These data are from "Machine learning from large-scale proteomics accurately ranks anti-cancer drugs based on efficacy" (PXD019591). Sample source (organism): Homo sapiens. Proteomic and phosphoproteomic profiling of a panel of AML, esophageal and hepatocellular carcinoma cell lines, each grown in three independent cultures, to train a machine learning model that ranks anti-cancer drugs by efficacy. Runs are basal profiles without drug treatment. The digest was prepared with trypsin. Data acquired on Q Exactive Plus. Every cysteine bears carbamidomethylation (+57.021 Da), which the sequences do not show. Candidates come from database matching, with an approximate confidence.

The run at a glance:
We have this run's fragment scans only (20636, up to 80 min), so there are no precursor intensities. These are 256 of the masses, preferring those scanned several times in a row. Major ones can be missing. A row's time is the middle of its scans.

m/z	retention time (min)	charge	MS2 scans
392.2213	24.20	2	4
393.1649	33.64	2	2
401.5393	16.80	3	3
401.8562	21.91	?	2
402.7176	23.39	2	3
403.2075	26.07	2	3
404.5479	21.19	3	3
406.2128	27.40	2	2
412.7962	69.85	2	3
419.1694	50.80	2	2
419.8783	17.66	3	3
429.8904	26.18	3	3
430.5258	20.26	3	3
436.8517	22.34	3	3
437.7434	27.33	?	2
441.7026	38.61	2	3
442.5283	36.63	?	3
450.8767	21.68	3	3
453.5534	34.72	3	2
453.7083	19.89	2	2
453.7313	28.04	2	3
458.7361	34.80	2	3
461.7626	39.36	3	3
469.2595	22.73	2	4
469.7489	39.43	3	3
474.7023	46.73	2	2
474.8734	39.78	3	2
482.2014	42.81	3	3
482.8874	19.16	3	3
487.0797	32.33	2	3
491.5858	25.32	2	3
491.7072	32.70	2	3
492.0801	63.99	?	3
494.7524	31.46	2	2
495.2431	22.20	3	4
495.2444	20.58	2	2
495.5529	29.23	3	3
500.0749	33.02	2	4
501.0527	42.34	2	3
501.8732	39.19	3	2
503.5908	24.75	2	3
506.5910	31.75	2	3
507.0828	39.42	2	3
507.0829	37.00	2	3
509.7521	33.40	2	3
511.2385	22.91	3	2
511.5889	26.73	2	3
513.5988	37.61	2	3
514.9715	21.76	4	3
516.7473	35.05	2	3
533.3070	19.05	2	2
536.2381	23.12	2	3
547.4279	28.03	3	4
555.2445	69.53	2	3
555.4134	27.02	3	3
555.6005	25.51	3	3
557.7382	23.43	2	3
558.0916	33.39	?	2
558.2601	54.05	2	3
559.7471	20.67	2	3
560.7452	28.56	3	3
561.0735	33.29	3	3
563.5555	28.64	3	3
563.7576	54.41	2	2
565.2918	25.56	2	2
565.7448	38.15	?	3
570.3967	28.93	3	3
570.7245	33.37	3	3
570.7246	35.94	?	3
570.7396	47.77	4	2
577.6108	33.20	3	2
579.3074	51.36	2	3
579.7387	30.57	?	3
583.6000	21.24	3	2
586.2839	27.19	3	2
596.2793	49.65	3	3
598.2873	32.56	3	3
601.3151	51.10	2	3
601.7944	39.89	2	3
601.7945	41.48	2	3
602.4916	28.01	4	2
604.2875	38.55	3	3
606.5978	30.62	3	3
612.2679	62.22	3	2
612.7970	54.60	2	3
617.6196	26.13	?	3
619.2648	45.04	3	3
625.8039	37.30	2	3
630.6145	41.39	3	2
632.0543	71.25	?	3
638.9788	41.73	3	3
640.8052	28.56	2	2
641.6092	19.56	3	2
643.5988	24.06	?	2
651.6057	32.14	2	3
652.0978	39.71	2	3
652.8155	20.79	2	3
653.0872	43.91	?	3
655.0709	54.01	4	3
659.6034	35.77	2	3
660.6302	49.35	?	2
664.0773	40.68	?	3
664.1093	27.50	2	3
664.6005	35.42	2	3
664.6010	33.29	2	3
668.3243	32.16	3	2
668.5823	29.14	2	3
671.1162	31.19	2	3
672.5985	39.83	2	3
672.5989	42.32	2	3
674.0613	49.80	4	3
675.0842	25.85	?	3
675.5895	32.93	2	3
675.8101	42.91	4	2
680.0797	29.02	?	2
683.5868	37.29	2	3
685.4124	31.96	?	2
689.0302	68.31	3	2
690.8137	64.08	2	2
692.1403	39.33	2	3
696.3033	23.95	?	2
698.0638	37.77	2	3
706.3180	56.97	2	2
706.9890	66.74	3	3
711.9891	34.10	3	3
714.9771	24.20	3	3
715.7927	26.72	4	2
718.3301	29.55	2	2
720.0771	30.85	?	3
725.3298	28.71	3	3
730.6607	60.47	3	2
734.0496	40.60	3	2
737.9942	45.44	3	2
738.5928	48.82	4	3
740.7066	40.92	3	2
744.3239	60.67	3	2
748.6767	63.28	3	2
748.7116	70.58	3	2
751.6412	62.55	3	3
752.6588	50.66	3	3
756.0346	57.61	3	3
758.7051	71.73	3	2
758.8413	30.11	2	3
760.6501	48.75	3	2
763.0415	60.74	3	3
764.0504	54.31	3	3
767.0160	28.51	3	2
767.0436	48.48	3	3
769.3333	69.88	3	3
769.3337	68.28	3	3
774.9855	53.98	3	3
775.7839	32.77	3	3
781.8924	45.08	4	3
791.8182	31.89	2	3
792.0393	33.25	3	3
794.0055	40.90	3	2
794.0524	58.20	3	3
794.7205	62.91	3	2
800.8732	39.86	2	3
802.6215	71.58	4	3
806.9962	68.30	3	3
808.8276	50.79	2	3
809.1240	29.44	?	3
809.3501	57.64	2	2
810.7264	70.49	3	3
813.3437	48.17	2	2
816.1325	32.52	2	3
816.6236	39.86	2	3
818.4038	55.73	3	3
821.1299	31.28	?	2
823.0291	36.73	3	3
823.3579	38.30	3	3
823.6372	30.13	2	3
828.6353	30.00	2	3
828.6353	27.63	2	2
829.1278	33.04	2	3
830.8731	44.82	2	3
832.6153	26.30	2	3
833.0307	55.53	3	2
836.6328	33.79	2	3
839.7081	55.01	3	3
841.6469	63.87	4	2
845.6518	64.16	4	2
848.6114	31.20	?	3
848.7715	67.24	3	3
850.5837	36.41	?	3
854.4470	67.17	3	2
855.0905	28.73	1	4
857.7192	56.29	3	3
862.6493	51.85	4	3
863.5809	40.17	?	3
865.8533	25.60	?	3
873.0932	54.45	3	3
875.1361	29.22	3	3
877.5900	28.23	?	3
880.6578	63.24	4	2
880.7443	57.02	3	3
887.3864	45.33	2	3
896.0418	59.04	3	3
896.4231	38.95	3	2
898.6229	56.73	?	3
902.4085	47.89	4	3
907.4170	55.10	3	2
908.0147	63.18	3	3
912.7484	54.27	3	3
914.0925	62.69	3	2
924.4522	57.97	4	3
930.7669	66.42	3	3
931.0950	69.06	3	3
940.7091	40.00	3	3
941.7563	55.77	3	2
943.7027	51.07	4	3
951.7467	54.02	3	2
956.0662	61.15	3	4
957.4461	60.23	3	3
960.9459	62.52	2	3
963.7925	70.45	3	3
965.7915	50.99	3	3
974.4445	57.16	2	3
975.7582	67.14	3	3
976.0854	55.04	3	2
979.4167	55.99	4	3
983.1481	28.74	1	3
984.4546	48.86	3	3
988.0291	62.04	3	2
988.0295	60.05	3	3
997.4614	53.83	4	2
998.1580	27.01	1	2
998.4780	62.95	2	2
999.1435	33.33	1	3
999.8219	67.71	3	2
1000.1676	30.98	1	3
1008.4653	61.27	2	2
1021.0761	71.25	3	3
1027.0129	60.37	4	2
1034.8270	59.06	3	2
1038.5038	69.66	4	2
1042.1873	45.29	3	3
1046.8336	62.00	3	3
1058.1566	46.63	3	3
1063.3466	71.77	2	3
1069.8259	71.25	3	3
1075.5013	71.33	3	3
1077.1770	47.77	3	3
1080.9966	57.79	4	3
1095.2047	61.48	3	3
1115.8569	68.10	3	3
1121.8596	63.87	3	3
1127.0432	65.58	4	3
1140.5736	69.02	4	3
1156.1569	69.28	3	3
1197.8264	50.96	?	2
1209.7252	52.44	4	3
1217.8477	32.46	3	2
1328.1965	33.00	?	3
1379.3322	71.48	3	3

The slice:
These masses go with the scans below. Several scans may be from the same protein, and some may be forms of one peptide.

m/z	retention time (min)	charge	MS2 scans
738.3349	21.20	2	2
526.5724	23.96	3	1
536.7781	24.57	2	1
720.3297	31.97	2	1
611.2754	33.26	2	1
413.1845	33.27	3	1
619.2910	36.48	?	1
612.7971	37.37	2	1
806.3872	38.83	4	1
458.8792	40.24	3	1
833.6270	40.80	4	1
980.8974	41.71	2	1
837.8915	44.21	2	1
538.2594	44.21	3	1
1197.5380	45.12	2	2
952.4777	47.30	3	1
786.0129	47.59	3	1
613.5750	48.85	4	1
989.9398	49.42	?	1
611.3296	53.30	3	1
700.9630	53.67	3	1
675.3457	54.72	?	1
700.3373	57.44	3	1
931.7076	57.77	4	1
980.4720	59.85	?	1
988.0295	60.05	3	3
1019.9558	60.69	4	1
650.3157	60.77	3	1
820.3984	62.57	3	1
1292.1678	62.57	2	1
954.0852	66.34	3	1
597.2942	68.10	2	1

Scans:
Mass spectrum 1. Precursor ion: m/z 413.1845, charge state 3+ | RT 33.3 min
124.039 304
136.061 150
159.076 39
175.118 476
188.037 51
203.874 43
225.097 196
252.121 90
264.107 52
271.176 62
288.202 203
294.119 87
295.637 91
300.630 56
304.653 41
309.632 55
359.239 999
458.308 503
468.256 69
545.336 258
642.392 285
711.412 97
Hits:
* GM[Oxidation]SHS[Phospho]PSVALR (0.80)
* GM[Oxidation]S[Phospho]HSPSVALR (0.15)
The site of the modification is ambiguous.
From: Prospero homeobox protein 1 (PROX1, Q92786)
Assignments (first sequence):
| m/z | ion |
|---|---|
| 175.118 | y1 |
| 225.097 | int(SH) |
| 271.176 | y2-NH3 |
| 288.202 | y2 |
| 359.239 | y3 |
| 458.308 | y4 |
| 468.256 | y9-H3PO4 2+ |
| 545.336 | y5 |
| 642.392 | y6 |
| 711.412 | y7-H3PO4 |

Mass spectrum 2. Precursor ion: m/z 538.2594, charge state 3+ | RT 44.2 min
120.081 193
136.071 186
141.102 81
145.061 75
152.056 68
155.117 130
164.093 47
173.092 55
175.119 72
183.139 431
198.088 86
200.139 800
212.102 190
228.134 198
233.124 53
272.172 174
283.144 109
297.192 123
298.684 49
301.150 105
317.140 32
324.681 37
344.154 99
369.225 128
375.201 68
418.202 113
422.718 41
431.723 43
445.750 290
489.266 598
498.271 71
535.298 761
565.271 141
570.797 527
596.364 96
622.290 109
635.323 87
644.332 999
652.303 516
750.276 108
Hits:
* NIFYSGPAS[Phospho]PARPR (0.70)
* other (0.30)
From: ATPase family AAA domain-containing protein 2 (ATAD2, Q6PL18), if the peptide is right
Assignments:
| m/z | ion |
|---|---|
| 120.081 | F immonium |
| 145.061 | int(SG) |
| 175.119 | y1 |
| 200.139 | a2 |
| 228.134 | b2 |
| 272.172 | y2 |
| 298.684 | y5 2+ |
| 375.201 | b3 |
| 445.750 | y9-H3PO4 2+ |
| 489.266 | y10-H3PO4 2+ |
| 570.797 | y11-H3PO4 2+ |
| 596.364 | y5 |
| 644.332 | y12-H3PO4 2+ |

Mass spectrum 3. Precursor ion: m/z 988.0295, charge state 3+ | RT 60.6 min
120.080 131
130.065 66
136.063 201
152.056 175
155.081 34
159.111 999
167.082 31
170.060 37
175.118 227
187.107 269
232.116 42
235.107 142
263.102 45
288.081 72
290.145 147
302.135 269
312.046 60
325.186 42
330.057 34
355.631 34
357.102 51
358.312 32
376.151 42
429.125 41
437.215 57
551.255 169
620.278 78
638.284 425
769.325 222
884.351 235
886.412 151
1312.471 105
Hits: unidentified

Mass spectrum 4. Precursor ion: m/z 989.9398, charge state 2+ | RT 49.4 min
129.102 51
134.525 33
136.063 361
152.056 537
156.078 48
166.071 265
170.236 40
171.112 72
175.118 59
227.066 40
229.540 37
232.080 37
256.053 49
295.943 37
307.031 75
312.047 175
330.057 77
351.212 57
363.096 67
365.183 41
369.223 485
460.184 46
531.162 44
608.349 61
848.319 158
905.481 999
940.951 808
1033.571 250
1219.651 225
Hits:
* GLECSDWKPEAGLS[Phospho]PPR (0.99)
From: Transcription elongation factor A protein 3 (TCEA3, O75764)
Assignments:
| m/z | ion |
|---|---|
| 171.112 | b2 |
| 175.118 | y1 |
| 351.212 | y3-H2O |
| 363.096 | int(CSD) |
| 369.223 | y3 |
| 460.184 | b4 |
| 608.349 | y6-H3PO4 |
| 848.319 | b7 |
| 905.481 | y9-H3PO4 |
| 940.951 | p-H3PO4 2+ |
| 1033.571 | y10-H3PO4 |
| 1219.651 | y11-H3PO4 |

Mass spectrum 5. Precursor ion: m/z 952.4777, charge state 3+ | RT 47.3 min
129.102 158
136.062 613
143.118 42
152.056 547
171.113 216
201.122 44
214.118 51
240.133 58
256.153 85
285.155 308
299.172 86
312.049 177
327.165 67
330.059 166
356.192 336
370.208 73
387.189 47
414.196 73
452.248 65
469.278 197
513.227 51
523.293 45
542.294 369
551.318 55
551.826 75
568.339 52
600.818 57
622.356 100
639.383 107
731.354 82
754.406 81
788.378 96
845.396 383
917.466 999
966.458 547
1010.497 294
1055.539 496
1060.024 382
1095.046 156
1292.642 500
Hits:
* VAVNALAVGEPGTASKPAS[Phospho]PIGGPTQEEK (0.90)
From: E1A-binding protein p400 (EP400, Q96L91)
Assignments:
| m/z | ion |
|---|---|
| 129.102 | y1-H2O |
| 143.118 | a2 |
| 171.113 | b2 |
| 214.118 | int(VN) |
| 285.155 | int(AVN) |
| 299.172 | int(NAL) |
| 327.165 | int(PTQ) |
| 356.192 | int(AVNA) |
| 370.208 | int(NALA) |
| 387.189 | y3-H2O |
| 414.196 | y8-H2O 2+ |
| 542.294 | int(PGTASK) |
| 551.318 | b6-NH3 |
| 568.339 | b6 |
| 622.356 | b7-NH3 |
| 639.383 | b7 |
| 731.354 | y6 |
| 788.378 | y7 |
| 845.396 | y8 |
| 917.466 | y19-H3PO4 2+ |
| 966.458 | y19 2+ |
| 1010.497 | y21-H3PO4 2+ |
| 1055.539 | y10 |
| 1060.024 | y22-H3PO4 2+ |
| 1292.642 | y13-H3PO4 |

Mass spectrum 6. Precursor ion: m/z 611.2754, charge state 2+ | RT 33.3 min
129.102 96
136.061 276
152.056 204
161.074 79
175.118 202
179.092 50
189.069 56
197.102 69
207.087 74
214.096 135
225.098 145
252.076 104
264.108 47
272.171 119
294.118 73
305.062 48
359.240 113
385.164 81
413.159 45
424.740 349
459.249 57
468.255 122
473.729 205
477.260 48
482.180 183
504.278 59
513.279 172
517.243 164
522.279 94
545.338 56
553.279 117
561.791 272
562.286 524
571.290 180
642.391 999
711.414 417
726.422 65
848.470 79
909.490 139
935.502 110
Hits:
* GMSHS[Phospho]PSVALR (0.99)
From: Prospero homeobox protein 1 (PROX1, Q92786)
Assignments:
| m/z | ion |
|---|---|
| 161.074 | a2 |
| 175.118 | y1 |
| 189.069 | b2 |
| 197.102 | int(SH-CO) |
| 207.087 | int(SH-H2O) |
| 225.098 | int(SH) |
| 305.062 | int(HS[Phospho]) |
| 359.240 | y3 |
| 385.164 | a4 |
| 413.159 | b4 |
| 424.740 | y8-H3PO4 2+ |
| 468.255 | y9-H3PO4 2+ |
| 473.729 | y8 2+ |
| 482.180 | b5-H3PO4 |
| 517.243 | y9 2+ |
| 545.338 | y5 |
| 562.286 | p-H3PO4 2+ |
| 642.391 | y6 |
| 711.414 | y7-H3PO4 |
| 848.470 | y8-H3PO4 |
| 935.502 | y9-H3PO4 |

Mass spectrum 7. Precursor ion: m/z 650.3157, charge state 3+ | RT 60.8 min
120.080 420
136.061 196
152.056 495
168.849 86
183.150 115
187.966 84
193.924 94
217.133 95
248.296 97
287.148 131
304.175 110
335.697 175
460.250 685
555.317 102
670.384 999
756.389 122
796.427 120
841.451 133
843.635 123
Hits:
* FRPFTFSQST[Phospho]PIGLDR (0.30)
* FRPFTFSQS[Phospho]TPIGLDR (0.25)
* FRPFTFS[Phospho]QSTPIGLDR (0.20)
* FRPFT[Phospho]FSQSTPIGLDR (0.10)
The site of the modification is ambiguous.
From: Spermatogenesis-associated protein 13 (SPATA13, Q96N96)
Assignments (first sequence):
| m/z | ion |
|---|---|
| 120.080 | F immonium |
| 287.148 | b2-NH3 |
| 304.175 | b2 |
| 335.697 | y6 2+ |
| 460.250 | y4 |
| 555.317 | y5-H2O |
| 670.384 | y6 |

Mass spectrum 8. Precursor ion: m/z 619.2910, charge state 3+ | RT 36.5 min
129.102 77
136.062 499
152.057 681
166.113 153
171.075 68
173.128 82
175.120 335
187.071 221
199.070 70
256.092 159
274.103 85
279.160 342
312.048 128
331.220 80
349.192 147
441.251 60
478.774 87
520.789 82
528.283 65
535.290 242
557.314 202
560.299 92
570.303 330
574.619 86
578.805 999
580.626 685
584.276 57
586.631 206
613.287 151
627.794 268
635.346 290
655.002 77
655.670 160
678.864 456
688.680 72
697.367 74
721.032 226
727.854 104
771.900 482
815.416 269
Hits:
* QSGESLSSTALGT[Phospho]PERR (0.98)
From: Transcription factor SOX-5 (SOX5, P35711)
Assignments:
| m/z | ion |
|---|---|
| 166.113 | y2 2+ |
| 175.120 | y1 |
| 187.071 | int(GE) |
| 199.070 | b2-NH3 |
| 256.092 | b3-NH3 |
| 274.103 | int(SGE) |
| 279.160 | y4 2+ |
| 331.220 | y2 |
| 349.192 | y6-H3PO4 2+ |
| 441.251 | y8-H3PO4 2+ |
| 535.290 | y10-H3PO4 2+ |
| 557.314 | y4 |
| 578.805 | y11-H3PO4 2+ |
| 584.276 | y10 2+ |
| 586.631 | p-H3PO4 3+ |
| 613.287 | p-H2O 3+ |
| 627.794 | y11 2+ |
| 635.346 | y12-H3PO4 2+ |
| 678.864 | y13-H3PO4 2+ |
| 697.367 | y6-H3PO4 |
| 727.854 | y13 2+ |
| 771.900 | y15-H3PO4 2+ |
| 815.416 | y16-H3PO4 2+ |

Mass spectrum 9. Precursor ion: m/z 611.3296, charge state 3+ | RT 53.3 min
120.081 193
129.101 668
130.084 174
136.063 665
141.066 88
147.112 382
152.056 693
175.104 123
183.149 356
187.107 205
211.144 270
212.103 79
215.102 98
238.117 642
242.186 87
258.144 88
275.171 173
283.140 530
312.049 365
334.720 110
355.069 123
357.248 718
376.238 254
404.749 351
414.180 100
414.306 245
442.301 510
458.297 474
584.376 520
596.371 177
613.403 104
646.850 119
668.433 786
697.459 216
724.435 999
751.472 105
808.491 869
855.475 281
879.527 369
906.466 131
Hits:
* KISLPGQMAGT[Phospho]PITPLK (0.99)
From: Golgi reassembly-stacking protein 2 (GORASP2, Q9H8Y8)
Assignments:
| m/z | ion |
|---|---|
| 129.101 | y1-H2O |
| 130.084 | y1-NH3 |
| 147.112 | y1 |
| 183.149 | int(LP-CO) |
| 211.144 | int(LP) |
| 242.186 | b2 |
| 283.140 | int(PGQ) |
| 334.720 | y6 2+ |
| 357.248 | y3 |
| 376.238 | y7-H3PO4 2+ |
| 404.749 | y8-H3PO4 2+ |
| 414.180 | int(PGQM) |
| 414.306 | a4 |
| 442.301 | b4 |
| 458.297 | y4 |
| 596.371 | b6 |
| 646.850 | y13-H3PO4 2+ |
| 668.433 | y6 |
| 724.435 | b7 |
| 751.472 | y7-H3PO4 |
| 808.491 | y8-H3PO4 |
| 855.475 | b8 |
| 879.527 | y9-H3PO4 |
| 906.466 | y8 |

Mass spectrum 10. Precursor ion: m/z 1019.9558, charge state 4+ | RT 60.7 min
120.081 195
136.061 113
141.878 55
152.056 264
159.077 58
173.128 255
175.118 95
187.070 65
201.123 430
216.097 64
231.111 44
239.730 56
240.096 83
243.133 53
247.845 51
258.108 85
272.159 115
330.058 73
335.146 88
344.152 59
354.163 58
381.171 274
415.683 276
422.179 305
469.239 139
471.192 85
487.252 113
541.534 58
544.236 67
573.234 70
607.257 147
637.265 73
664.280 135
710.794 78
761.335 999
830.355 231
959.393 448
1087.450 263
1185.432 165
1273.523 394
Hits:
* SLASQPTELNSEVLEQSQQSTSLTFGEGAES[Phospho]PGGQSCR (0.90)
From: FERM, ARHGEF and pleckstrin domain-containing protein 1 (FARP1, Q9Y4F1)
Assignments:
| m/z | ion |
|---|---|
| 120.081 | F immonium |
| 159.077 | int(AS) |
| 173.128 | a2 |
| 175.118 | y1 |
| 187.070 | int(GE) |
| 201.123 | b2 |
| 216.097 | int(SQ) |
| 240.096 | int(EQ-H2O) |
| 243.133 | int(EL) |
| 258.108 | int(EQ) |
| 272.159 | b3 |
| 335.146 | y2 |
| 344.152 | int(QSQ) |
| 381.171 | y7 2+ |
| 415.683 | y8-H3PO4 2+ |
| 422.179 | y3 |
| 469.239 | b5-H2O |
| 487.252 | b5 |
| 544.236 | y11-H3PO4 2+ |
| 607.257 | y5 |
| 637.265 | y13-H3PO4 2+ |
| 664.280 | y6 |
| 710.794 | y14-H3PO4 2+ |
| 761.335 | y7 |
| 830.355 | y8-H3PO4 |
| 959.393 | y9-H3PO4 |
| 1087.450 | y11-H3PO4 |
| 1185.432 | y11 |
| 1273.523 | y13-H3PO4 |

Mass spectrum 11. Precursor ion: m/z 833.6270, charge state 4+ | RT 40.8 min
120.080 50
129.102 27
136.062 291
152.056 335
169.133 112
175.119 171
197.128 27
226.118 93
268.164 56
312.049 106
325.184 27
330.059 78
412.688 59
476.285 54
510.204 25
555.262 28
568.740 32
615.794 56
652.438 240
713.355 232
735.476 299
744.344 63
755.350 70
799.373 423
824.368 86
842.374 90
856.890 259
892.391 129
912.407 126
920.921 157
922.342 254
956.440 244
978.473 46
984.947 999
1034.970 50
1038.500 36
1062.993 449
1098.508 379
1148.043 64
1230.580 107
Hits:
* HS[Phospho]LSSGGFSPVAGVGAQDGDYQRPHSAQPADR (0.50)
* HSLS[Phospho]SGGFSPVAGVGAQDGDYQRPHSAQPADR (0.15)
* HSLSS[Phospho]GGFSPVAGVGAQDGDYQRPHSAQPADR (0.15)
* HSLSSGGFS[Phospho]PVAGVGAQDGDYQRPHSAQPADR (0.10)
The site of the modification is ambiguous.
From: Discoidin, CUB and LCCL domain-containing protein 1 (DCBLD1, Q8N8Z6)
Assignments (first sequence):
| m/z | ion |
|---|---|
| 120.080 | F immonium |
| 169.133 | int(PV-CO) |
| 175.119 | y1 |
| 197.128 | int(PV) |
| 226.118 | int(QP) |
| 268.164 | int(PVA) |
| 325.184 | int(PVAG) |
| 510.204 | b10-H2O 2+ |
| 568.740 | b11 2+ |
| 713.355 | y12 2+ |
| 755.350 | b8-H3PO4 |
| 799.373 | y14 2+ |
| 842.374 | b9-H3PO4 |
| 856.890 | y15 2+ |
| 892.391 | b26 3+ |
| 912.407 | y16-NH3 2+ |
| 920.921 | y16 2+ |
| 922.342 | b9-H2O |
| 956.440 | y17 2+ |
| 978.473 | y9 |
| 984.947 | y18 2+ |
| 1038.500 | b11-H3PO4 |
| 1062.993 | y20 2+ |
| 1098.508 | y21 2+ |
| 1148.043 | y22 2+ |

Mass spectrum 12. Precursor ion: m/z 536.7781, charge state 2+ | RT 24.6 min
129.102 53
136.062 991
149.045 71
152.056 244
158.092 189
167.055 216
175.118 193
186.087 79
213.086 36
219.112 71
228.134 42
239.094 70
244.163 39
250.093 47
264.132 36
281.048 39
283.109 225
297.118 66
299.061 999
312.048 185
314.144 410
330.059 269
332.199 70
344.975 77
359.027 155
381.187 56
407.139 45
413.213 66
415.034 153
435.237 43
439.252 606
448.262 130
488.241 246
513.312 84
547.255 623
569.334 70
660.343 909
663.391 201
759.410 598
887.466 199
Hits:
* GQQEREVAR (0.90)
From: Nuclear mitotic apparatus protein 1 (NUMA1, Q14980)
Assignments:
| m/z | ion |
|---|---|
| 158.092 | a2 |
| 175.118 | y1 |
| 186.087 | b2 |
| 297.118 | b3-NH3 |
| 314.144 | b3 |
| 759.410 | y6 |
| 887.466 | y7 |

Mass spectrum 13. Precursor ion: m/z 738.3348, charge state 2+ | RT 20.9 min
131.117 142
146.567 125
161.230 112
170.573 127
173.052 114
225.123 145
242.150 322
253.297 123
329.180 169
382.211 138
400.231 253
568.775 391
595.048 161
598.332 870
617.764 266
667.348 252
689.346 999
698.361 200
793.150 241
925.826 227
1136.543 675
Hits:
* LQSASSHS[Phospho]PTPQR (0.85)
* other (0.15)
From: Dynamin-2 (DNM2, P50570)
Assignments:
| m/z | ion |
|---|---|
| 225.123 | b2-NH3 |
| 242.150 | b2 |
| 329.180 | b3 |
| 382.211 | b4-H2O |
| 400.231 | y3 |
| 568.775 | y11-H3PO4 2+ |
| 598.332 | y5 |
| 617.764 | y11 2+ |
| 667.348 | y6-H3PO4 |
| 689.346 | p-H3PO4 2+ |
| 1136.543 | y11-H3PO4 |

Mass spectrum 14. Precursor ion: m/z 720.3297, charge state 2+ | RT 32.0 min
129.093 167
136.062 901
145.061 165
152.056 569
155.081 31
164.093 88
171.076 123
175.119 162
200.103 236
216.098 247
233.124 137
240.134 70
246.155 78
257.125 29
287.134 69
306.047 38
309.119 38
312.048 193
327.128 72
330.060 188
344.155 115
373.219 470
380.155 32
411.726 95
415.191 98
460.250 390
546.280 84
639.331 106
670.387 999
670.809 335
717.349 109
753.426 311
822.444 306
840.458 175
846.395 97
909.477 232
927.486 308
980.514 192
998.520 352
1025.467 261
Hits:
* SGAQASST[Phospho]PLSPTR (0.95)
From: Prelamin-A/C (LMNA, P02545)
Assignments:
| m/z | ion |
|---|---|
| 145.061 | b2 |
| 175.119 | y1 |
| 200.103 | int(AQ) |
| 216.098 | b3 |
| 257.125 | int(GAQ) |
| 287.134 | int(QAS) |
| 327.128 | b4-NH3 |
| 344.155 | b4 |
| 373.219 | y3 |
| 415.191 | b5 |
| 460.250 | y4 |
| 670.387 | y6 |
| 753.426 | y7-H3PO4 |
| 840.458 | y8-H3PO4 |
| 927.486 | y9-H3PO4 |
| 998.520 | y10-H3PO4 |
| 1025.467 | y9 |

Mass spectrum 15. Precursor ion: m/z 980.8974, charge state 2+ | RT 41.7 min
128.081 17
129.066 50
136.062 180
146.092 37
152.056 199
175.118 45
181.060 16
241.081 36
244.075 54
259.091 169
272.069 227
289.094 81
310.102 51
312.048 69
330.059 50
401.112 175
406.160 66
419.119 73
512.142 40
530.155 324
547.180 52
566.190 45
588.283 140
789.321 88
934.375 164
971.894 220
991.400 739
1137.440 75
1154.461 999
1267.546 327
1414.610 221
Hits:
* QCEEFIYGGCEGNQNR (0.99)
From: Tissue factor pathway inhibitor (TFPI, P10646)
Assignments:
| m/z | ion |
|---|---|
| 175.118 | y1 |
| 241.081 | int(EE-H2O) |
| 259.091 | int(EE) |
| 272.069 | b2-NH3 |
| 289.094 | b2 |
| 401.112 | b3-NH3 |
| 406.160 | int(EEF) |
| 419.119 | int(CEE) |
| 530.155 | b4-NH3 |
| 547.180 | b4 |
| 566.190 | int(CEEF) |
| 588.283 | y5 |
| 789.321 | b6-H2O |
| 934.375 | y8 |
| 971.894 | p-H2O 2+ |
| 991.400 | y9 |
| 1137.440 | y10-NH3 |
| 1154.461 | y10 |
| 1267.546 | y11 |
| 1414.610 | y12 |

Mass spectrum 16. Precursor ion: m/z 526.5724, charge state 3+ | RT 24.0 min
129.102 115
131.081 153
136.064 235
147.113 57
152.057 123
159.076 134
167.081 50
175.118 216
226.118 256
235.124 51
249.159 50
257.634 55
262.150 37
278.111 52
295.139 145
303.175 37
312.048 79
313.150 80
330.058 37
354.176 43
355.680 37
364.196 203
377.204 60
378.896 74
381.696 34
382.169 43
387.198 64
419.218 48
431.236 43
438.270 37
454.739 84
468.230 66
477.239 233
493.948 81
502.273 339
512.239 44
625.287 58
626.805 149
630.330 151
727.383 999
Hits:
* SATAS[Phospho]PQQPQAQQR (0.65)
* SAT[Phospho]ASPQQPQAQQR (0.30)
The site of the modification is ambiguous.
From: Isoform 5 of Sorbin and SH3 domain-containing protein 1 (SORBS1, Q9BX66-5) (or a close relative)
Assignments (first sequence):
| m/z | ion |
|---|---|
| 131.081 | a2 |
| 159.076 | b2 |
| 175.118 | y1 |
| 226.118 | int(PQ) |
| 303.175 | y2 |
| 313.150 | b4-H2O |
| 354.176 | int(PQQ) |
| 355.680 | y6-NH3 2+ |
| 364.196 | y6 2+ |
| 431.236 | y3 |
| 502.273 | y4 |
| 625.287 | b7-H3PO4 |
| 630.330 | y5 |
| 727.383 | y6 |

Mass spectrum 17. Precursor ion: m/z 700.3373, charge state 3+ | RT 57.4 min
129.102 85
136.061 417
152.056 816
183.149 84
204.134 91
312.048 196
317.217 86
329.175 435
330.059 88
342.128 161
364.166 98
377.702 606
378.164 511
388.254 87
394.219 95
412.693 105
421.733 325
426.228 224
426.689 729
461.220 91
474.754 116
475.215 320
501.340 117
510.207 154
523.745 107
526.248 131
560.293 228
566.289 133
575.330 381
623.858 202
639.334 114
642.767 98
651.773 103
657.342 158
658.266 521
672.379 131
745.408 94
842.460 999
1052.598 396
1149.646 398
Hits:
* GPRT[Phospho]PS[Phospho]PPPPIPEDIALGK (0.99)
From: Zinc finger CCCH domain-containing protein 13 (ZC3H13, Q5T200)
Assignments:
| m/z | ion |
|---|---|
| 129.102 | y1-H2O |
| 204.134 | y2 |
| 317.217 | y3 |
| 342.128 | int(PED) |
| 378.164 | b7-H3PO4 2+ |
| 388.254 | y4 |
| 394.219 | b4-H3PO4 |
| 421.733 | y8 2+ |
| 426.689 | b8-H3PO4 2+ |
| 475.215 | b9-H3PO4 2+ |
| 501.340 | y5 |
| 523.745 | b10-H3PO4 2+ |
| 526.248 | int(PEDIA) |
| 575.330 | y11 2+ |
| 623.858 | y12 2+ |
| 639.334 | int(PEDIAL) |
| 658.266 | b6-H3PO4 |
| 672.379 | y13 2+ |
| 745.408 | y7 |
| 842.460 | y8 |
| 1052.598 | y10 |
| 1149.646 | y11 |

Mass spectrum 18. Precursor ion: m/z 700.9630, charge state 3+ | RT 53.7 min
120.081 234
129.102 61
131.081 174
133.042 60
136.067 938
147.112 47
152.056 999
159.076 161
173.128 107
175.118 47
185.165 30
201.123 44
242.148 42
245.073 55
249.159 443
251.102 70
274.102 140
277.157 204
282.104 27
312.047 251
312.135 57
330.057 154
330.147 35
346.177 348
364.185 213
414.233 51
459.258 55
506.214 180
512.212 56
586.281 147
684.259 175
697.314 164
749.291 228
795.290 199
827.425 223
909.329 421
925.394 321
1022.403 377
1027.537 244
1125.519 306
Hits:
* SADEPMTTFVLCNECGNR (0.90)
From: Transcription elongation factor A protein 3 (TCEA3, O75764)
Assignments:
| m/z | ion |
|---|---|
| 120.081 | F immonium |
| 131.081 | a2 |
| 133.042 | C(cam) immonium |
| 159.076 | b2 |
| 175.118 | y1 |
| 274.102 | b3 |
| 312.135 | int(PMT-H2O) |
| 330.147 | int(PMT) |
| 346.177 | y3 |
| 506.214 | y4 |
| 749.291 | y6 |
| 909.329 | y7 |
| 1022.403 | y8 |

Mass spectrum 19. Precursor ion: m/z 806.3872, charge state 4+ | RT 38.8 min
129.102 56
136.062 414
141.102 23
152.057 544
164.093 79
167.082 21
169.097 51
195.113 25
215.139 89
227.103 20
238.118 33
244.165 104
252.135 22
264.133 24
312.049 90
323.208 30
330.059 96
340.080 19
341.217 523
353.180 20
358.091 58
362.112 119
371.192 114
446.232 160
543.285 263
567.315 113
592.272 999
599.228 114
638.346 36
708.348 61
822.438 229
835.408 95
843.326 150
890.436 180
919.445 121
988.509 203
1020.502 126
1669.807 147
Hits:
* LEQPEEDKYSKPTAPAPSAPPS[Phospho]PSAPEPPK (0.90)
From: Protein AF-17 (MLLT6, P55198)
Assignments:
| m/z | ion |
|---|---|
| 129.102 | y1-H2O |
| 141.102 | int(AP-CO) |
| 169.097 | int(AP) |
| 195.113 | int(PP) |
| 215.139 | a2 |
| 227.103 | int(PE) |
| 244.165 | y2 |
| 323.208 | y3-H2O |
| 341.217 | y3 |
| 353.180 | b3-H2O |
| 362.112 | int(PPS[Phospho]) |
| 371.192 | b3 |
| 446.232 | y9-H3PO4 2+ |
| 543.285 | y11-H3PO4 2+ |
| 567.315 | y5 |
| 592.272 | y11 2+ |
| 638.346 | y6 |
| 708.348 | y7-NH3 |
| 822.438 | y8 |
| 988.509 | y10-H3PO4 |
| 1020.502 | b19 2+ |

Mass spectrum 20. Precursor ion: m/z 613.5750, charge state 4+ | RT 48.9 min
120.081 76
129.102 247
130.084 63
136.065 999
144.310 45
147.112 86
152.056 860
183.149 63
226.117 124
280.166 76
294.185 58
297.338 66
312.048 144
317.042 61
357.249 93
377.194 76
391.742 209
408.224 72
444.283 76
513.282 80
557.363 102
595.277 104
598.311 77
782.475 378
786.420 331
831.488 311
Hits:
* HKEEAPAS[Phospho]PLRPLYPQISPLK (0.90)
From: Forkhead box protein K1 (FOXK1, P85037)
Assignments:
| m/z | ion |
|---|---|
| 129.102 | y1-H2O |
| 130.084 | y1-NH3 |
| 147.112 | y1 |
| 357.249 | y3 |
| 377.194 | b3-H2O |
| 391.742 | y7 2+ |
| 444.283 | y4 |
| 557.363 | y5 |
| 595.277 | b5 |
| 782.475 | y7 |
| 786.420 | b14-H3PO4 2+ |
| 831.488 | y15-H3PO4 2+ |

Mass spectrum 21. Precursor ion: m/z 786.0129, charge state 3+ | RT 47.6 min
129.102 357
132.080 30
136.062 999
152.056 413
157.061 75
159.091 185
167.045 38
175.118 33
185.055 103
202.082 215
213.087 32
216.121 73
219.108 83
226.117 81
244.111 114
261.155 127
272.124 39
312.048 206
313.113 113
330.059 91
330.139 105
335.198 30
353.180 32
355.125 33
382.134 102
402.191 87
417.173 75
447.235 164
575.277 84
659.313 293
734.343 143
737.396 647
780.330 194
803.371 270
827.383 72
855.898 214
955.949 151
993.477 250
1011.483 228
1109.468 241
Hits:
* SNQSLGWGDSSKPVSS[Phospho]PDWNK (0.70)
* SNQSLGWGDSSKPVS[Phospho]SPDWNK (0.20)
The site of the modification is ambiguous.
From: Trinucleotide repeat-containing gene 6A protein (TNRC6A, Q8NDV7)
Assignments (first sequence):
| m/z | ion |
|---|---|
| 129.102 | y1-H2O |
| 159.091 | W immonium |
| 185.055 | b2-NH3 |
| 202.082 | b2 |
| 261.155 | y2 |
| 313.113 | b3-NH3 |
| 330.139 | b3 |
| 417.173 | b4 |
| 447.235 | y3 |
| 659.313 | y5 |
| 780.330 | p-NH3 3+ |
| 1011.483 | y9-H3PO4 |
| 1109.468 | y9 |

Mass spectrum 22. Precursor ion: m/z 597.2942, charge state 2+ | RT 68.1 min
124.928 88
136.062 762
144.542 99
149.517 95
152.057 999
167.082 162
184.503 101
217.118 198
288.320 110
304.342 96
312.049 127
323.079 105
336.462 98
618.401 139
Hits:
* VS[Phospho]PLNLSSVTP (0.30)
* VSPLNLSS[Phospho]VTP (0.15)
* VSPLNLS[Phospho]SVTP (0.15)
* other (0.40)
The site of the modification is ambiguous.
From: Cell division cycle protein 23 homolog (CDC23, Q9UJX2), if the peptide is right
Assignments (first sequence):
| m/z | ion |
|---|---|
| 217.118 | y2 |

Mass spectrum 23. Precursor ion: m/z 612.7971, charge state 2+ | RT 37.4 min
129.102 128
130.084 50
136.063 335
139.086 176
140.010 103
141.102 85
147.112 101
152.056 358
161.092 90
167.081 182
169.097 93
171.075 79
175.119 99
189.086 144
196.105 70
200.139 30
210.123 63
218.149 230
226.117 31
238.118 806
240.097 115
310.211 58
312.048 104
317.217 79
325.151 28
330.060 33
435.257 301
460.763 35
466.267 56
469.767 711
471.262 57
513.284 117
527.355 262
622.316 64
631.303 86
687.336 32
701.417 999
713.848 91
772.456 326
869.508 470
Hits:
* TSS[Phospho]PASSPLVAK (0.99)
From: Ribosomal RNA processing protein 1 homolog B (RRP1B, Q14684)
Assignments:
| m/z | ion |
|---|---|
| 129.102 | y1-H2O |
| 130.084 | y1-NH3 |
| 141.102 | int(PA-CO) |
| 147.112 | y1 |
| 161.092 | a2 |
| 169.097 | int(PA) |
| 171.075 | b2-H2O |
| 189.086 | b2 |
| 200.139 | y2-H2O |
| 218.149 | y2 |
| 310.211 | int(PLV) |
| 317.217 | y3 |
| 435.257 | y9 2+ |
| 469.767 | y10-H3PO4 2+ |
| 513.284 | y11-H3PO4 2+ |
| 527.355 | y5 |
| 701.417 | y7 |
| 772.456 | y8 |
| 869.508 | y9 |

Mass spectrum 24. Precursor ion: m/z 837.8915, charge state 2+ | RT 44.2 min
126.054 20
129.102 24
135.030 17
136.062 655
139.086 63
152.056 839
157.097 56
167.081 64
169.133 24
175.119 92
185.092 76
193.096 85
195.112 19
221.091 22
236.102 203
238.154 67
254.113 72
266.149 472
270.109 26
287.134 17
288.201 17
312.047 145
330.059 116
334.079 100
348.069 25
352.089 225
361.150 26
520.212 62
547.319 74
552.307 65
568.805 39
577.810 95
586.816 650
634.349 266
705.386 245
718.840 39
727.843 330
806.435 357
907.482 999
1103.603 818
Hits:
* GYPSS[Phospho]PVTTASGTTLR (0.95)
From: Chromodomain-helicase-DNA-binding protein 8 (CHD8, Q9HCK8)
Assignments:
| m/z | ion |
|---|---|
| 157.097 | int(PS-CO) |
| 167.081 | int(PS-H2O) |
| 175.119 | y1 |
| 185.092 | int(PS) |
| 193.096 | a2 |
| 221.091 | b2 |
| 288.201 | y2 |
| 334.079 | int(PSS[Phospho]-H2O) |
| 352.089 | int(PSS[Phospho]) |
| 547.319 | y5 |
| 552.307 | y11 2+ |
| 586.816 | y12-H3PO4 2+ |
| 634.349 | y6 |
| 705.386 | y7 |
| 718.840 | y14-H2O 2+ |
| 727.843 | y14 2+ |
| 806.435 | y8 |
| 907.482 | y9 |
| 1103.603 | y11 |

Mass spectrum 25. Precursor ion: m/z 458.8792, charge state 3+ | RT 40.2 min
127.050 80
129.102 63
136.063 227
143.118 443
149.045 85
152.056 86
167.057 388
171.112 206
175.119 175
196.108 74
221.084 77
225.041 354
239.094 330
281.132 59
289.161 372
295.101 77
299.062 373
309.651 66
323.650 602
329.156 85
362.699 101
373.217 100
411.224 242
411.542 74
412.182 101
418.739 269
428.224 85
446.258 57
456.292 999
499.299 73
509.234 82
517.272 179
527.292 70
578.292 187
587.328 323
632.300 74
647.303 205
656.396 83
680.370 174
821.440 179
Hits:
* TS[Phospho]PTSPHMPALR (0.65)
* TSPTS[Phospho]PHMPALR (0.15)
* T[Phospho]SPTSPHMPALR (0.05)
* other (0.15)
The site of the modification is ambiguous.
From: Transcription factor SOX-5 (SOX5, P35711)
Assignments (first sequence):
| m/z | ion |
|---|---|
| 175.119 | y1 |
| 362.699 | y6 2+ |
| 411.224 | y7 2+ |
| 456.292 | y4 |
| 587.328 | y5 |
| 821.440 | y7 |

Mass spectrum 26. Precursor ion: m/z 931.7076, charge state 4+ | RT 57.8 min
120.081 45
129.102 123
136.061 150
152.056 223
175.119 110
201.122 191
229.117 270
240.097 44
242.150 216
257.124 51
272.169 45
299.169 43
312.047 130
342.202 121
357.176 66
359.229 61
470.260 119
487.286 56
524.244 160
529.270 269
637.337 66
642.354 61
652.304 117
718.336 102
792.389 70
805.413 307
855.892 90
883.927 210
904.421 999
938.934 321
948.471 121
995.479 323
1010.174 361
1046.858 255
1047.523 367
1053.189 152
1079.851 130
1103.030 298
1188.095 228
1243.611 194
Hits:
* LDLQQGQNLLQGLSKLS[Phospho]PSTSGPHSHDYLPQER (0.90)
From: Helicase MOV-10 (MOV10, Q9HCE1)
Assignments:
| m/z | ion |
|---|---|
| 175.119 | y1 |
| 201.122 | a2 |
| 229.117 | b2 |
| 242.150 | int(LQ) |
| 257.124 | int(QQ) |
| 299.169 | int(LQG) |
| 342.202 | b3 |
| 357.176 | int(DLQ) |
| 470.260 | b4 |
| 529.270 | y4 |
| 642.354 | y5 |
| 718.336 | y12 2+ |
| 805.413 | y6 |
| 855.892 | y15 2+ |
| 904.421 | y16 2+ |
| 938.934 | y17-H3PO4 2+ |
| 995.479 | y18-H3PO4 2+ |
| 1103.030 | y20-H3PO4 2+ |
| 1188.095 | y22-H3PO4 2+ |

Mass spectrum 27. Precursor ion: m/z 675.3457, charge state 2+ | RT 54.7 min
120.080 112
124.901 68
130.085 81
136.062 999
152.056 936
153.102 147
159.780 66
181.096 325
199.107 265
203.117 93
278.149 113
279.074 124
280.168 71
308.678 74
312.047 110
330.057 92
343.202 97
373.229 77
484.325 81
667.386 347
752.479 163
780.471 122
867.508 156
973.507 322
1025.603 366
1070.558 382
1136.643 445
Hits:
* RVSPLNLSSVT[Phospho]P (0.95)
From: Cell division cycle protein 23 homolog (CDC23, Q9UJX2)
Assignments:
| m/z | ion |
|---|---|
| 199.107 | y2-H3PO4 |
| 279.074 | y2-H2O |
| 343.202 | b3 |
| 667.386 | b6 |
| 752.479 | a7 |
| 780.471 | b7 |
| 867.508 | b8 |
| 1136.643 | b11-H3PO4 |

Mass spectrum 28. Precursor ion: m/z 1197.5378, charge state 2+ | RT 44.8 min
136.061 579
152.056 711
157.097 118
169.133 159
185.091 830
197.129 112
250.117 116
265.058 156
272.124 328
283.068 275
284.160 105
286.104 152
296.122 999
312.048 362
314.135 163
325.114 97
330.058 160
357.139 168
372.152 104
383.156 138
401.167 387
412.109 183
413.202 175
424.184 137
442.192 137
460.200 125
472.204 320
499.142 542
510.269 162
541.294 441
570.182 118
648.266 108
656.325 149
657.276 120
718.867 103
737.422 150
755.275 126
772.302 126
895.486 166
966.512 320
Hits:
* VGDSTPVSEKPVSAAVDANASES[Phospho]P (0.90)
From: Golgi reassembly-stacking protein 2 (GORASP2, Q9H8Y8)
Assignments:
| m/z | ion |
|---|---|
| 157.097 | b2 |
| 169.133 | int(PV-CO) |
| 185.091 | y2-H3PO4 |
| 197.129 | int(PV) |
| 265.058 | y2-H2O |
| 272.124 | b3 |
| 283.068 | y2 |
| 284.160 | int(PVS) |
| 314.135 | y3-H3PO4 |
| 372.152 | int(DANA) |
| 401.167 | y4-H3PO4 |
| 412.109 | y3 |
| 413.202 | int(PVSE) |
| 442.192 | b5-H2O |
| 460.200 | b5 |
| 472.204 | y5-H3PO4 |
| 499.142 | y4 |
| 541.294 | int(PVSEK) |
| 570.182 | y5 |
| 656.325 | b7 |
| 657.276 | y7-H3PO4 |
| 755.275 | y7 |
| 772.302 | y8-H3PO4 |

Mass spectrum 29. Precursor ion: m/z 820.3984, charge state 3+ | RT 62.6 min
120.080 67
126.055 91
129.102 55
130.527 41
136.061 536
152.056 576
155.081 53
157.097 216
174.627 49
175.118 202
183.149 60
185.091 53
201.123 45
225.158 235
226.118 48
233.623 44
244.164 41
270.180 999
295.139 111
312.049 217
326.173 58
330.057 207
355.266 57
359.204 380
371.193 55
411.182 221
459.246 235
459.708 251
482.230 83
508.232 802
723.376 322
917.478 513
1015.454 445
Hits:
* GVLLPGAGGAAGFGMTSPPPPTS[Phospho]PSR (0.80)
* GVLLPGAGGAAGFGMTSPPPPT[Phospho]SPSR (0.05)
The site of the modification is ambiguous.
From: E1A-binding protein p400 (EP400, Q96L91) (or a close relative)
Assignments (first sequence):
| m/z | ion |
|---|---|
| 120.080 | F immonium |
| 129.102 | a2 |
| 155.081 | int(PG) |
| 157.097 | b2 |
| 175.118 | y1 |
| 185.091 | int(SP) |
| 226.118 | int(PGA) |
| 270.180 | b3 |
| 359.204 | y3 |
| 411.182 | y7 2+ |
| 459.246 | y9-H3PO4 2+ |
| 459.708 | y8 2+ |
| 508.232 | y9 2+ |
| 723.376 | y7-H3PO4 |
| 917.478 | y9-H3PO4 |
| 1015.454 | y9 |

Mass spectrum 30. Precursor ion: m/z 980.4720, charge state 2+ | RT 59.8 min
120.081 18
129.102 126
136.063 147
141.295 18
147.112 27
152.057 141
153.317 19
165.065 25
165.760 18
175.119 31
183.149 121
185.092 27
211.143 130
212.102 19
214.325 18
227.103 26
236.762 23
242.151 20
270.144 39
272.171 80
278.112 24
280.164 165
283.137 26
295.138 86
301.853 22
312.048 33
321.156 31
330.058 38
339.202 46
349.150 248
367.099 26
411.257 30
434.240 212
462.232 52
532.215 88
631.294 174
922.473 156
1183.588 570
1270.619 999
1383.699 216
Hits:
* QAS[Phospho]PLISPLLNDQACPR (0.90)
From: FERM, ARHGEF and pleckstrin domain-containing protein 1 (FARP1, Q9Y4F1)
Assignments:
| m/z | ion |
|---|---|
| 175.119 | y1 |
| 183.149 | int(PL-CO) |
| 185.092 | int(SP) |
| 211.143 | int(PL) |
| 272.171 | y2 |
| 367.099 | b3 |
| 411.257 | int(PLIS) |
| 631.294 | y5 |
| 1183.588 | y10 |
| 1270.619 | y11 |
| 1383.699 | y12 |

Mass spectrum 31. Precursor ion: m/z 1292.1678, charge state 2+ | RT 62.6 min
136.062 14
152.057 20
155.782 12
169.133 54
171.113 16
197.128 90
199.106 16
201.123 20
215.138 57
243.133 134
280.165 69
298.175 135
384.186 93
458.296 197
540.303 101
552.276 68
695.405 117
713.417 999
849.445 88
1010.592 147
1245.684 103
Hits:
* IEIPVTPTGQSVPSS[Phospho]PSIPGTPTLK (0.35)
* IEIPVTPTGQS[Phospho]VPSSPSIPGTPTLK (0.10)
* IEIPVT[Phospho]PTGQSVPSSPSIPGTPTLK (0.05)
* IEIPVTPTGQSVPS[Phospho]SPSIPGTPTLK (0.05)
* other (0.45)
The site of the modification is ambiguous.
From: mRNA (2'-O-methyladenosine-N(6)-)-methyltransferase (PCIF1, Q9H4Z3), if the peptide is right
Assignments (first sequence):
| m/z | ion |
|---|---|
| 169.133 | int(PV-CO) |
| 171.113 | int(TP-CO) |
| 197.128 | int(PV) |
| 199.106 | int(TP) |
| 201.123 | int(VT) |
| 215.138 | a2 |
| 243.133 | b2 |
| 280.165 | int(PVT-H2O) |
| 298.175 | int(PVT) |
| 384.186 | int(PTGQ) |
| 458.296 | y4 |
| 695.405 | y7-H2O |
| 713.417 | y7 |
| 1010.592 | y10 |

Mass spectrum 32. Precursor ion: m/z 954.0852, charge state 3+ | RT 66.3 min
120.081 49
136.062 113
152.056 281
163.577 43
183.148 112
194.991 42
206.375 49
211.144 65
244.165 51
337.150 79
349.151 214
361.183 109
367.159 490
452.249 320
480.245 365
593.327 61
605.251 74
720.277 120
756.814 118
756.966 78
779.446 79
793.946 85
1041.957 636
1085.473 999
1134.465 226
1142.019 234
Hits:
* [Gln->pyro-Glu]-QASPLISPLLNDQACPRT[Phospho]DDEDEGR (0.85)
* [Gln->pyro-Glu]-QASPLIS[Phospho]PLLNDQACPRTDDEDEGR (0.05)
The site of the modification is ambiguous.
From: FERM, ARHGEF and pleckstrin domain-containing protein 1 (FARP1, Q9Y4F1)
Assignments (first sequence):
| m/z | ion |
|---|---|
| 183.148 | int(PL-CO) |
| 211.144 | int(PL) |
| 349.151 | b4-H2O |
| 361.183 | y3 |
| 367.159 | b4 |
| 452.249 | a5 |
| 480.245 | b5 |
| 593.327 | b6 |
| 605.251 | y5 |
| 720.277 | y6 |
| 1041.957 | y18-H3PO4 2+ |
| 1085.473 | y19-H3PO4 2+ |
| 1134.465 | y19 2+ |
| 1142.019 | y20-H3PO4 2+ |

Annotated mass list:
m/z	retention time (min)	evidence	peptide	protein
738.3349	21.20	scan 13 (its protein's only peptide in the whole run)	LQSASSHS[Phospho]PTPQR	DNM2 (rests on one peptide)
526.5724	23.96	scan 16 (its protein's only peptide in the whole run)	SATAS[Phospho]PQQPQAQQR (site uncertain)	SORBS1 (or a close relative) (rests on one peptide)
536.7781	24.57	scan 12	GQQEREVAR	NUMA1
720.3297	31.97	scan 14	SGAQASST[Phospho]PLSPTR	LMNA
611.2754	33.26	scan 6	GMSHS[Phospho]PSVALR	PROX1
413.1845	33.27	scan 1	GM[Oxidation]SHS[Phospho]PSVALR (site uncertain)	PROX1
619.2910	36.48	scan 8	QSGESLSSTALGT[Phospho]PERR	SOX5
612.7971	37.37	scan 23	TSS[Phospho]PASSPLVAK	RRP1B
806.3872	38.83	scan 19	LEQPEEDKYSKPTAPAPSAPPS[Phospho]PSAPEPPK	MLLT6
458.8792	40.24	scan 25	TS[Phospho]PTSPHMPALR (site uncertain)	SOX5
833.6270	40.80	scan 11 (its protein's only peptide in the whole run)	HS[Phospho]LSSGGFSPVAGVGAQDGDYQRPHSAQPADR (site uncertain)	DCBLD1 (rests on one peptide)
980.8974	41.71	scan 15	QCEEFIYGGCEGNQNR	TFPI
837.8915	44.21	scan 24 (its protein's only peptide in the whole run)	GYPSS[Phospho]PVTTASGTTLR	CHD8 (rests on one peptide)
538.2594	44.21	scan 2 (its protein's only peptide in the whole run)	NIFYSGPAS[Phospho]PARPR (uncertain)	ATAD2, if the peptide is right (rests on one peptide)
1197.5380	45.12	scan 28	VGDSTPVSEKPVSAAVDANASES[Phospho]P	GORASP2
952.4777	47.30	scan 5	VAVNALAVGEPGTASKPAS[Phospho]PIGGPTQEEK	EP400
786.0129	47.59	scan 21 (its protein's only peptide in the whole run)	SNQSLGWGDSSKPVSS[Phospho]PDWNK (site uncertain)	TNRC6A (rests on one peptide)
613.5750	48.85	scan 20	HKEEAPAS[Phospho]PLRPLYPQISPLK	FOXK1
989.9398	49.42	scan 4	GLECSDWKPEAGLS[Phospho]PPR	TCEA3
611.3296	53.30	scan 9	KISLPGQMAGT[Phospho]PITPLK	GORASP2
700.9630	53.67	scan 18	SADEPMTTFVLCNECGNR	TCEA3
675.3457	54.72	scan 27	RVSPLNLSSVT[Phospho]P	CDC23
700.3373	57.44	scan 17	GPRT[Phospho]PS[Phospho]PPPPIPEDIALGK	ZC3H13
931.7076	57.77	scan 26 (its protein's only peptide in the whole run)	LDLQQGQNLLQGLSKLS[Phospho]PSTSGPHSHDYLPQER	MOV10 (rests on one peptide)
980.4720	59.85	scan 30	QAS[Phospho]PLISPLLNDQACPR	FARP1
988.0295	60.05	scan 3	not assigned	-
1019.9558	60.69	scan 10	SLASQPTELNSEVLEQSQQSTSLTFGEGAES[Phospho]PGGQSCR	FARP1
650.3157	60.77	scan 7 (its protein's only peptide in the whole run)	FRPFTFSQST[Phospho]PIGLDR (site uncertain)	SPATA13 (rests on one peptide)
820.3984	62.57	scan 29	GVLLPGAGGAAGFGMTSPPPPTS[Phospho]PSR (site uncertain)	EP400 (or a close relative)
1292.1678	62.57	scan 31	IEIPVTPTGQSVPSS[Phospho]PSIPGTPTLK (only a guess)	PCIF1, if the peptide is right
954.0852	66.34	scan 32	[Gln->pyro-Glu]-QASPLISPLLNDQACPRT[Phospho]DDEDEGR (site uncertain)	FARP1
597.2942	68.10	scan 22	VS[Phospho]PLNLSSVTP (only a guess)	CDC23, if the peptide is right

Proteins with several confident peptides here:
- Scans 4 and 18: 2 peptides of Transcription elongation factor A protein 3 (TCEA3, O75764). These scans cover residues 102-118 and 327-344 of its 348 residues.
- Scans 5 and 29: 2 peptides of E1A-binding protein p400 (EP400, Q96L91). These scans cover residues 299-324 and 1714-1742 of its 3159 residues. 1 of the peptides could also come from a close relative.
- Scans 8 and 25: 2 peptides of Transcription factor SOX-5 (SOX5, P35711). These scans cover residues 119-135 and 410-421 of its 763 residues.
- Scans 9 and 28: 2 peptides of Golgi reassembly-stacking protein 2 (GORASP2, Q9H8Y8). These scans cover residues 212-228 and 429-452 of its 452 residues.
- Scans 10, 30 and 32: 3 peptides of FERM, ARHGEF and pleckstrin domain-containing protein 1 (FARP1, Q9Y4F1). These scans cover residues 373-410 and 508-532 of its 1045 residues.